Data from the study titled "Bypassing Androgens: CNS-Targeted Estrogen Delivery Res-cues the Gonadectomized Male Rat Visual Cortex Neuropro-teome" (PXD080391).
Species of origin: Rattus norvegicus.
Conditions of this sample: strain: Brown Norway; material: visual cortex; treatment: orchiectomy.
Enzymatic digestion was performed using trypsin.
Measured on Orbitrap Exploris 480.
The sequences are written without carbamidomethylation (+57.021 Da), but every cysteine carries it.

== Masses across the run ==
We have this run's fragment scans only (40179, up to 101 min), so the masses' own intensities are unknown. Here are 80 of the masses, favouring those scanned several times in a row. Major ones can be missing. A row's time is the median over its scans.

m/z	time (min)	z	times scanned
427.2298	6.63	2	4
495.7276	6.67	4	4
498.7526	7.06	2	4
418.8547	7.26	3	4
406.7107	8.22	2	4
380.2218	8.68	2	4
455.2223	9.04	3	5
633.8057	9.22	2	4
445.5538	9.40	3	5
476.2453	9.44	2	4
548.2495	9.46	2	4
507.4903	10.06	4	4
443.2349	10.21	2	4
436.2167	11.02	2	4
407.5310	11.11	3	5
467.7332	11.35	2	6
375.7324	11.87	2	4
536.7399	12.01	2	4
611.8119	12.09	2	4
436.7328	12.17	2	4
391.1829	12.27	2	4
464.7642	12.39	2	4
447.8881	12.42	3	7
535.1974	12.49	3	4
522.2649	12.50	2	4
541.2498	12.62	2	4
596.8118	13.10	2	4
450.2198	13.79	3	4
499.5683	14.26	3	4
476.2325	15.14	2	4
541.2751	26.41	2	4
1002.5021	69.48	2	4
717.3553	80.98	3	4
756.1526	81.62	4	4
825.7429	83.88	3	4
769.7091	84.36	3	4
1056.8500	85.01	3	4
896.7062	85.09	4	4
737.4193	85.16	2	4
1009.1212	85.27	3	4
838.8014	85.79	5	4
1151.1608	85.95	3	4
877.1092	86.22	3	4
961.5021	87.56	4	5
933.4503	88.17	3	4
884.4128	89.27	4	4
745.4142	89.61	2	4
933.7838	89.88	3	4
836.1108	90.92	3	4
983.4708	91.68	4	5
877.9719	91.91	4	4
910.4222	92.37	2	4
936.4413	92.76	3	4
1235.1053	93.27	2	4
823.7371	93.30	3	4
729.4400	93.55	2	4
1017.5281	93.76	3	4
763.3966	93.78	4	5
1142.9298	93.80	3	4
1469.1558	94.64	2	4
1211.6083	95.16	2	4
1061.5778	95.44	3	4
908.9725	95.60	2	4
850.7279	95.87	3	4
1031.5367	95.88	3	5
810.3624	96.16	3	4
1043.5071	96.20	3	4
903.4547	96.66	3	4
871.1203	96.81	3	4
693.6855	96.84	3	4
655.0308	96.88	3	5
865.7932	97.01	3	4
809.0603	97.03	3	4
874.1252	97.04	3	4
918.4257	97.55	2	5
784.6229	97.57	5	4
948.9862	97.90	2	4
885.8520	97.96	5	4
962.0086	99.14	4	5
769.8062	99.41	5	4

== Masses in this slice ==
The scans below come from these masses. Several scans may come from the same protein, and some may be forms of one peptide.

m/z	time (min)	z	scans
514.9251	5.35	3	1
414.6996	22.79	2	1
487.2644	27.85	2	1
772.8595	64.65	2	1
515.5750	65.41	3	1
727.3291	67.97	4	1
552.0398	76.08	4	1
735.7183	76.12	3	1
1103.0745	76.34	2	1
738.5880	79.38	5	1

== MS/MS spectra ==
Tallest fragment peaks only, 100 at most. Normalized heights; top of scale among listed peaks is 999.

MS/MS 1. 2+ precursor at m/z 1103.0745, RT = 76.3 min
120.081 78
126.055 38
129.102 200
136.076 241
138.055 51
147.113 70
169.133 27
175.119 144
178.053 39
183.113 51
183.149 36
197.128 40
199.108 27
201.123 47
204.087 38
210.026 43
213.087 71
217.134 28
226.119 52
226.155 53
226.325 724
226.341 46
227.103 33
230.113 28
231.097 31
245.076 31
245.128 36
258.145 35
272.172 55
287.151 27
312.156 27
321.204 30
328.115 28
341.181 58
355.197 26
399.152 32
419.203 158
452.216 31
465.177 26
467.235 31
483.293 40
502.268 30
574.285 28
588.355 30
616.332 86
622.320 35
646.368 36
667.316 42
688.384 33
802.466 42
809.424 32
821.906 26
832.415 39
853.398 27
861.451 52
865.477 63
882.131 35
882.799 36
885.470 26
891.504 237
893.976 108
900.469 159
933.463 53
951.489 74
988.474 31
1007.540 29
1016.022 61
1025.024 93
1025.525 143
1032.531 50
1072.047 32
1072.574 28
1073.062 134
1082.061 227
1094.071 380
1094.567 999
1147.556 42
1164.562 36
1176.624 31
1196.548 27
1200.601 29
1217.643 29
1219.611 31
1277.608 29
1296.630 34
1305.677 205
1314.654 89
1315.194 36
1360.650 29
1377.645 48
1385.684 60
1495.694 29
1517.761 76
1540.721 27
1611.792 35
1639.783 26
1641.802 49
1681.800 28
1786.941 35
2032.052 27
Call: FRDLRPDEVADLFQVTQR
How sure: 0.90
Competing matches: none in contention
Source protein: Bis(5'-adenosyl)-triphosphatase (Fhit, Q9JIX3)
Peak assignments: 175.119 [y1], 891.504 [y7], 1305.677 [y11], 1517.761 [y13], 1786.941 [y15], 893.976 [y15^2], 951.489 [y16^2], 419.203 [b3], 688.384 [b5], 900.469 [b7], 1314.654 [b11], 1016.022 [b17^2], 885.470 [y15-NH3^2], 287.151 [b2-NH3], 1296.630 [b11-H2O], 1094.071 [prec-H2O^2], 1094.567 [prec-NH3^2], 120.081 [imm F]

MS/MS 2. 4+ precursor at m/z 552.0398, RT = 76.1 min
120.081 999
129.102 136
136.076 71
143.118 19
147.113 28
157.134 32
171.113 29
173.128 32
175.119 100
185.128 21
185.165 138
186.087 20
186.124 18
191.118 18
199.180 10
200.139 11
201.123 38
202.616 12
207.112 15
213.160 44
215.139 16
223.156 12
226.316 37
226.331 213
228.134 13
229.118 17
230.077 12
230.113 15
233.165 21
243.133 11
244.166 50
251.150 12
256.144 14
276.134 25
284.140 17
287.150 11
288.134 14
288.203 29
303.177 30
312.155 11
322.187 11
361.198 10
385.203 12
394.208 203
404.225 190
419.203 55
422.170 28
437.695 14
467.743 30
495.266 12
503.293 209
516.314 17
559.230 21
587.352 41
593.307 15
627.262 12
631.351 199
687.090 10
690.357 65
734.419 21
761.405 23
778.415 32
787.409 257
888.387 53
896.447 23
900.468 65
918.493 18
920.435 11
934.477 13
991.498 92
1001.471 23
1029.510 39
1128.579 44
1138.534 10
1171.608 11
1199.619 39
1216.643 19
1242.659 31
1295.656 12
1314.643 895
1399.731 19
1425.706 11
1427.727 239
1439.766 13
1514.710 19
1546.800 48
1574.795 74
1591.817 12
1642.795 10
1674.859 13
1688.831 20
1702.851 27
The same neutral mass as scan 1, in a different charge state and at about the same time. Recurring here: scan 1's b3, b7, b11 and y1.
Call: FRDLRPDEVADLFQVTQR
How sure: 0.99
Competing matches: none in contention
Source protein: Bis(5'-adenosyl)-triphosphatase (Fhit, Q9JIX3)
Peak assignments: 175.119 [y1], 303.177 [y2], 404.225 [y3], 202.616 [y3^2], 503.293 [y4], 631.351 [y5], 778.415 [y6], 419.203 [b3], 900.468 [b7], 1029.510 [b8], 1128.579 [b9], 1199.619 [b10], 1314.643 [b11], 1427.727 [b12], 1574.795 [b13], 1702.851 [b14], 287.150 [b2-NH3], 1399.731 [a12], 1546.800 [a13], 1674.859 [a14], 143.118 [internal VA-CO], 171.113 [internal VA], 173.128 [internal VT-CO], 200.139 [internal QV-CO], 201.123 [internal VT], 228.134 [internal QV], 229.118 [internal DL], 230.113 [internal TQ], 276.134 [internal FQ], 627.262 [internal PDEVAD], 120.081 [imm F]

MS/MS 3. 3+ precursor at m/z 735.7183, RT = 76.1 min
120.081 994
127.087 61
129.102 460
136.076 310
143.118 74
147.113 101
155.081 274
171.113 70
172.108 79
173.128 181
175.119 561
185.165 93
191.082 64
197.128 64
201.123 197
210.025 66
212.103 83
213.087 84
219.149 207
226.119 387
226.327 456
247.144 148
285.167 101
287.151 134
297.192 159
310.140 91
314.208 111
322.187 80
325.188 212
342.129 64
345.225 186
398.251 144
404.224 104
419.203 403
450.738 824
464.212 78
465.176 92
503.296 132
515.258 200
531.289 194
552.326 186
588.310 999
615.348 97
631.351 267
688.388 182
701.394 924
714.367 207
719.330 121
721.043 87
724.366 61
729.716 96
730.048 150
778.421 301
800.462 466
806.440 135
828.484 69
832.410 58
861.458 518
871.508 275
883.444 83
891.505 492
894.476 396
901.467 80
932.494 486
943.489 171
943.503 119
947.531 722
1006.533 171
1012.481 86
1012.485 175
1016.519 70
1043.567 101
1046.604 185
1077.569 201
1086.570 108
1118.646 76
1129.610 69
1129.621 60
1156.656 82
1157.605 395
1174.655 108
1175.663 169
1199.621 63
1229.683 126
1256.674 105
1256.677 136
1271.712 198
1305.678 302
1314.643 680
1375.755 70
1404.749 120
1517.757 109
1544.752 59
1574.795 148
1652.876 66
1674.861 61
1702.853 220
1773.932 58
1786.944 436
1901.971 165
The same neutral mass as scan 1, in a different charge state and at about the same time. The peaks in common include scan 1's b3, b5, b11, y1, y7, y11, y13 and y15.
Call: FRDLRPDEVADLFQVTQR
How sure: 0.99
Competing matches: none in contention
Source protein: Bis(5'-adenosyl)-triphosphatase (Fhit, Q9JIX3)
Peak assignments: 175.119 [y1], 404.224 [y3], 503.296 [y4], 631.351 [y5], 778.421 [y6], 891.505 [y7], 1006.533 [y8], 1077.569 [y9], 1305.678 [y11], 1517.757 [y13], 1786.944 [y15], 1901.971 [y16], 419.203 [b3], 688.388 [b5], 450.738 [b7^2], 515.258 [b8^2], 1199.621 [b10], 1314.643 [b11], 714.367 [b12^2], 1574.795 [b13], 1702.853 [b14], 901.467 [b15^2], 287.151 [b2-NH3], 883.444 [b7-NH3], 1012.485 [b8-NH3], 1674.861 [a14], 729.716 [prec-H2O^3], 730.048 [prec-NH3^3], 342.129 [internal PDE], 120.081 [imm F]
Another precursor seems to contribute: QRLPGPPDAPGAVFVLGGEGLR (3+), giving 285.167 [b2], 345.225 [y3], 398.251 [b3], 531.289 [y5], 552.326 [b5], 588.310 [y6], 701.394 [y7], 800.462 [y8], 861.458 [b8], 932.494 [b9], 947.531 [y9], 1046.604 [y10], 1086.570 [b11], 1157.605 [b12], 1174.655 [y12], 1256.674 [b13], 1271.712 [y13]

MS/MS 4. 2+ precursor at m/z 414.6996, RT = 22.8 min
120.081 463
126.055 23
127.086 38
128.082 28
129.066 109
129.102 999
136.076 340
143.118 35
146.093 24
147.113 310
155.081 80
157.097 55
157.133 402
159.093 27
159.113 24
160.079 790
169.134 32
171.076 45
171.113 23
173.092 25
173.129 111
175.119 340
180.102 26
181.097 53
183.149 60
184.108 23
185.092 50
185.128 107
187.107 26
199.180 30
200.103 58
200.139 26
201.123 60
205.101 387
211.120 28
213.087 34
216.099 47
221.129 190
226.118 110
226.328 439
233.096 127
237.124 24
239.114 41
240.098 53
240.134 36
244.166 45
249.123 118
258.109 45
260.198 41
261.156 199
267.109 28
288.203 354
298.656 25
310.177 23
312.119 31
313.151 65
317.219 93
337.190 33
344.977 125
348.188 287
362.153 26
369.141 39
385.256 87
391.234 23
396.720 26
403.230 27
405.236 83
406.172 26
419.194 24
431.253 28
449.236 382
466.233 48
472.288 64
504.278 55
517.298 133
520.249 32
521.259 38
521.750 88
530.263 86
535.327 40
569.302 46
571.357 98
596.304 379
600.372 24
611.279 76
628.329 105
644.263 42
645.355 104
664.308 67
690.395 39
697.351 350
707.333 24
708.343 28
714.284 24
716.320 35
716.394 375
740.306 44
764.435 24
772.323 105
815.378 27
Call: MTFTSNK
How sure: 0.99
Competing matches: none in contention
Source protein: Cytosolic acyl coenzyme A thioester hydrolase (Acot7, Q64559)
Peak assignments: 147.113 [y1], 261.156 [y2], 348.188 [y3], 449.236 [y4], 596.304 [y5], 298.656 [y5^2], 697.351 [y6], 233.096 [b2], 129.102 [y1-H2O], 362.153 [b3-H2O], 205.101 [a2], 120.081 [imm F]
Another precursor seems to contribute: IAQAEGLK (2+), giving 185.128 [b2], 260.198 [y2], 317.219 [y3], 517.298 [y5], 645.355 [y6], 716.394 [y7]

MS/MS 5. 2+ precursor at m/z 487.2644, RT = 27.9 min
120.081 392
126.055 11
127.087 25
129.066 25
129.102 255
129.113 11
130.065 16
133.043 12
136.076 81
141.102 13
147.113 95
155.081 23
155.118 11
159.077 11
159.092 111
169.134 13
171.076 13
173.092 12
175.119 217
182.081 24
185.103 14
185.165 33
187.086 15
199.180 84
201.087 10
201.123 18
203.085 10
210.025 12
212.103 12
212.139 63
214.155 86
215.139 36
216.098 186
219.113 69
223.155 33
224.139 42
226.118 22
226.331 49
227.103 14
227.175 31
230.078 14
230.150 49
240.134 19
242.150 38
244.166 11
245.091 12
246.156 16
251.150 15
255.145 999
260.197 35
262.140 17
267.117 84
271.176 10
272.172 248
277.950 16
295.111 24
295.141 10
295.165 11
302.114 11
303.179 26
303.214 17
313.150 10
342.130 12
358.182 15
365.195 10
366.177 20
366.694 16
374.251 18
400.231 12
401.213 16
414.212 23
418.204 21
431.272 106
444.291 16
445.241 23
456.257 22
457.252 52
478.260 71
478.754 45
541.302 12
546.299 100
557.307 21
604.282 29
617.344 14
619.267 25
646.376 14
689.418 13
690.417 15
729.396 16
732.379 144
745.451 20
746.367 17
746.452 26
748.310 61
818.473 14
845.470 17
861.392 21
Call: QLWDGARK
How sure: 0.99
Competing matches: none in contention
Source protein: Neuroplastin (Nptn, P97546)
Peak assignments: 147.113 [y1], 303.214 [y2], 374.251 [y3], 431.272 [y4], 546.299 [y5], 732.379 [y6], 366.694 [y6^2], 845.470 [y7], 242.150 [b2], 414.212 [b7^2], 129.102 [y1-H2O], 358.182 [y6-NH3^2], 224.139 [b2-H2O], 214.155 [a2], 400.231 [a3], 478.260 [prec-H2O^2], 478.754 [prec-NH3^2], 129.113 [imm R], 159.092 [imm W]

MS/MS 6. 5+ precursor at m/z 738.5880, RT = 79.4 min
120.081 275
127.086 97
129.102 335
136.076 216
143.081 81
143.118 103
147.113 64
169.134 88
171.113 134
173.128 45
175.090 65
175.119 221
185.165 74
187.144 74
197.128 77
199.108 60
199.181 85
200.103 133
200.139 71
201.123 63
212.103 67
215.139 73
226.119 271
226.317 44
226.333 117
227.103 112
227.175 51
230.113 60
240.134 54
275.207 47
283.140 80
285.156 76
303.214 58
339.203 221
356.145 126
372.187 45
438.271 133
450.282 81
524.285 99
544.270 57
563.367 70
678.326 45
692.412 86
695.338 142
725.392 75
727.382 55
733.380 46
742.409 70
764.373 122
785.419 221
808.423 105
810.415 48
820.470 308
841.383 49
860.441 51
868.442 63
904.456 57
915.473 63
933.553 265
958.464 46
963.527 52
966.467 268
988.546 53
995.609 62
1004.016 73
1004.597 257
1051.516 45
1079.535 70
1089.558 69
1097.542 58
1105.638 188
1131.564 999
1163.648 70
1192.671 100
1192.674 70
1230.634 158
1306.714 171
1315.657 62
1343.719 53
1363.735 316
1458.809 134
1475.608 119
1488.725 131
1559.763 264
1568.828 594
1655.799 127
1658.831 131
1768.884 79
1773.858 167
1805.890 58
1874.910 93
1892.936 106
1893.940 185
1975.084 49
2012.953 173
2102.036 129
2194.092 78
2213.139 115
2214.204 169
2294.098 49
Call: AASAFFTYVSLNQEGKPLPVPQLVPETEDEKKR
How sure: 0.90
Competing matches: none in contention
Source protein: Cytosolic acyl coenzyme A thioester hydrolase (Acot7, Q64559)
Peak assignments: 175.119 [y1], 303.214 [y2], 1131.564 [y9], 1230.634 [y10], 1343.719 [y11], 1568.828 [y13], 1975.084 [y17], 143.081 [b2], 230.113 [b3], 958.464 [b9], 727.382 [y12-H2O^2], 212.103 [b3-H2O], 283.140 [b4-H2O], 678.326 [b7-H2O], 841.383 [b8-H2O], 339.203 [internal PQL], 438.271 [internal VPQL], 120.081 [imm F], 136.076 [imm Y]
Another precursor seems to contribute: IGLGTDVAGGYSYSMLDAIRR (3+), giving 171.113 [b2], 1488.725 [y13], 1559.763 [y14], 1658.831 [y15], 1773.858 [y16], 1874.910 [y17], 2102.036 [y20]

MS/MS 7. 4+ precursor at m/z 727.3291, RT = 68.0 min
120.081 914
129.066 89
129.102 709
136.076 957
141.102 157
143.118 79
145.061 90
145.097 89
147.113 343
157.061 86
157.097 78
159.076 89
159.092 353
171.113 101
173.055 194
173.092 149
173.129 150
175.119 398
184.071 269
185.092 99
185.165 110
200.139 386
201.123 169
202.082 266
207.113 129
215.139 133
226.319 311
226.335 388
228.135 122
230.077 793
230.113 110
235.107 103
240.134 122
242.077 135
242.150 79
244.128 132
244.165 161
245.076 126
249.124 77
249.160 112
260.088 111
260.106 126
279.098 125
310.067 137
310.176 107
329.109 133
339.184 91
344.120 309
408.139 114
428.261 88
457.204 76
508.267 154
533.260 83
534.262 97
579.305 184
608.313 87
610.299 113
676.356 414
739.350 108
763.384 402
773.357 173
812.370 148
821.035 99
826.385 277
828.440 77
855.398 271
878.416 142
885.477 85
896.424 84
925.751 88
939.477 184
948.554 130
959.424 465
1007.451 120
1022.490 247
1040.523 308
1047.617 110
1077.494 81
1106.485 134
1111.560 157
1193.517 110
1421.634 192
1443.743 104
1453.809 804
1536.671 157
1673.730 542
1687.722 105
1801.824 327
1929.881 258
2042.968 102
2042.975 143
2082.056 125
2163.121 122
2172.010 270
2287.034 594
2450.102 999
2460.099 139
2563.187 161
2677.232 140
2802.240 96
Call: NDNIYDELQKHDREEEDSPAFWR
How sure: 0.99
Competing matches: none in contention
Source protein: Bis(5'-adenosyl)-triphosphatase (Fhit, Q9JIX3)
Peak assignments: 175.119 [y1], 508.267 [y3], 579.305 [y4], 676.356 [y5], 763.384 [y6], 878.416 [y7], 1007.451 [y8], 1421.634 [y11], 1536.671 [y12], 1673.730 [y13], 1801.824 [y14], 1929.881 [y15], 2042.968 [y16], 2172.010 [y17], 2287.034 [y18], 2450.102 [y19], 2563.187 [y20], 2677.232 [y21], 230.077 [b2], 344.120 [b3], 457.204 [b4], 1077.494 [y17-H2O^2], 202.082 [a2], 157.097 [internal SP-CO], 185.092 [internal SP], 200.139 [internal NI-CO], 228.135 [internal NI], 242.150 [internal LQ], 245.076 [internal DE], 279.098 [internal YD], 408.139 [internal YDE], 120.081 [imm F], 136.076 [imm Y], 159.092 [imm W]

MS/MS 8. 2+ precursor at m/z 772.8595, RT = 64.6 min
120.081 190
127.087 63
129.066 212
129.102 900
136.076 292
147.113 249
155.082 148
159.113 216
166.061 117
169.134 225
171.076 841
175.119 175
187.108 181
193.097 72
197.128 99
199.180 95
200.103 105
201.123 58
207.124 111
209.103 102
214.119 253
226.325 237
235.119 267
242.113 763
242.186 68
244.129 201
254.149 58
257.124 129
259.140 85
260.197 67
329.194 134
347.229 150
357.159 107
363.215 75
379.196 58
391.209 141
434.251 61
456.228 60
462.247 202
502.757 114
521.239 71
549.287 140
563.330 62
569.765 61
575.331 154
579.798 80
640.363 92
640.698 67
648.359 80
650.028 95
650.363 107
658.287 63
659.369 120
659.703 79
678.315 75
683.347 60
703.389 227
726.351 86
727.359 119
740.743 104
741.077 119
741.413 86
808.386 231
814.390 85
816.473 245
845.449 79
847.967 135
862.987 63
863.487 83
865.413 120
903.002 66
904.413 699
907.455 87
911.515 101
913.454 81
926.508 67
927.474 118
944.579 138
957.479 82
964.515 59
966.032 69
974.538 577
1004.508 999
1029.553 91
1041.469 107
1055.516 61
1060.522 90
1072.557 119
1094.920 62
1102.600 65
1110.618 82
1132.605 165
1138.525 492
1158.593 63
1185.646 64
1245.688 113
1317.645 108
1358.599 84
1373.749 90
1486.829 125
Call: SVGYPHPEWMWR
How sure: 0.99
Competing matches: none in contention
Source protein: Neuroplastin (Nptn, P97546)
Peak assignments: 175.119 [y1], 678.315 [y4], 904.413 [y6], 1041.469 [y7], 521.239 [y7^2], 1138.525 [y8], 569.765 [y8^2], 1358.599 [y10], 187.108 [b2], 244.129 [b3], 159.113 [a2], 136.076 [imm Y]

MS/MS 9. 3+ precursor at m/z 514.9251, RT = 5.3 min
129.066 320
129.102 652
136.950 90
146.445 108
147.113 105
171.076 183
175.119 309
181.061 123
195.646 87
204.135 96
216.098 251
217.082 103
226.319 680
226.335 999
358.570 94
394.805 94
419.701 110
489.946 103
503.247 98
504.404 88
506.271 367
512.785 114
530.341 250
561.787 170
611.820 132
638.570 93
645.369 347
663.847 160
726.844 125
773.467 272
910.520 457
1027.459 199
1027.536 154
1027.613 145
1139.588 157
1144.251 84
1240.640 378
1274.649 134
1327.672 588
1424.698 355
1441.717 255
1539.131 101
Call: TN(deam)STNNHKDKNLR
How sure: 0.60
Competing matches: TNSTN(deam)NHKDKNLR 0.35
The doubt is over which residue is modified.
Source protein: Neuroplastin (Nptn, P97546)
Peak assignments (top candidate): 175.119 [y1], 530.341 [y4], 645.369 [y5], 773.467 [y6], 910.520 [y7], 512.785 [y8^2], 663.847 [y11^2], 1441.717 [y12], 217.082 [b2], 611.820 [y10-NH3^2], 1424.698 [y12-NH3]

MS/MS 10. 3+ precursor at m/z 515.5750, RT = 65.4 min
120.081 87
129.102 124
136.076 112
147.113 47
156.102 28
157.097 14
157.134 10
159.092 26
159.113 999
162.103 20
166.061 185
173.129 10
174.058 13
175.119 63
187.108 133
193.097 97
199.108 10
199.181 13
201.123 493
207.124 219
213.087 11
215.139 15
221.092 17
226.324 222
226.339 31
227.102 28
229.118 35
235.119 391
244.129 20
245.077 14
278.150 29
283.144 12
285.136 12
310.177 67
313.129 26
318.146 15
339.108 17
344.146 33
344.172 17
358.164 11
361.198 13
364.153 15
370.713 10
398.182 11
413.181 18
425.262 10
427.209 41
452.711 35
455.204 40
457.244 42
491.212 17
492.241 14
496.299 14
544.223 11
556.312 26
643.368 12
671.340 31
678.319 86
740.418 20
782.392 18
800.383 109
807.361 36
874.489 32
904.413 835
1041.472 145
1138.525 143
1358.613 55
The same neutral mass as scan 8, in a different charge state. The peaks in common include scan 8's b2, b3, y1, y4, y6, y7, y8 and y10.
Call: SVGYPHPEWMWR
How sure: 0.99
Competing matches: none in contention
Source protein: Neuroplastin (Nptn, P97546)
Peak assignments: 175.119 [y1], 361.198 [y2], 492.241 [y3], 678.319 [y4], 807.361 [y5], 904.413 [y6], 452.711 [y6^2], 1041.472 [y7], 1138.525 [y8], 1358.613 [y10], 187.108 [b2], 244.129 [b3], 344.172 [y2-NH3], 159.113 [a2], 129.102 [internal VG-CO], 157.097 [internal VG], 193.097 [internal GY-CO], 199.108 [internal PE-CO], 207.124 [internal PH-CO], 221.092 [internal GY], 227.102 [internal PE], 235.119 [internal PH], 318.146 [internal GYP], 398.182 [internal YPH], 413.181 [internal PEW], 455.204 [internal GYPH], 544.223 [internal PEWM], 136.076 [imm Y], 159.092 [imm W]
Another precursor seems to contribute: DIEDVFYK (2+), giving 147.113 [y1], 229.118 [b2], 310.177 [y2], 358.164 [b3], 457.244 [y3], 556.312 [y4], 671.340 [y5], 800.383 [y6]

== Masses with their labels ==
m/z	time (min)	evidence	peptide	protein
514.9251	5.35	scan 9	TN(deam)STNNHKDKNLR (site uncertain)	Nptn
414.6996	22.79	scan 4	MTFTSNK	Acot7
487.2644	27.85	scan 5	QLWDGARK	Nptn
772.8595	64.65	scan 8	SVGYPHPEWMWR	Nptn
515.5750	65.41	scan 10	SVGYPHPEWMWR	Nptn
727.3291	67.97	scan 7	NDNIYDELQKHDREEEDSPAFWR	Fhit
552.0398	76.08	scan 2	FRDLRPDEVADLFQVTQR	Fhit
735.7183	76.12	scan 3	FRDLRPDEVADLFQVTQR	Fhit
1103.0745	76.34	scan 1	FRDLRPDEVADLFQVTQR	Fhit
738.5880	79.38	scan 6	AASAFFTYVSLNQEGKPLPVPQLVPETEDEKKR	Acot7

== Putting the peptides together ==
- Scans 1, 2, 3 and 7: 2 peptides of Bis(5'-adenosyl)-triphosphatase (Fhit, Q9JIX3). These scans cover residues 47-64 and 110-132 of its 150 residues.
- Scans 4 and 6: 2 peptides of Cytosolic acyl coenzyme A thioester hydrolase (Acot7, Q64559). These scans cover residues 297-303 and 326-358 of its 381 residues.
- Scans 5, 8, 9 and 10: 3 peptides of Neuroplastin (Nptn, P97546). These scans cover residues 77-84, 260-271 and 376-388 of its 393 residues.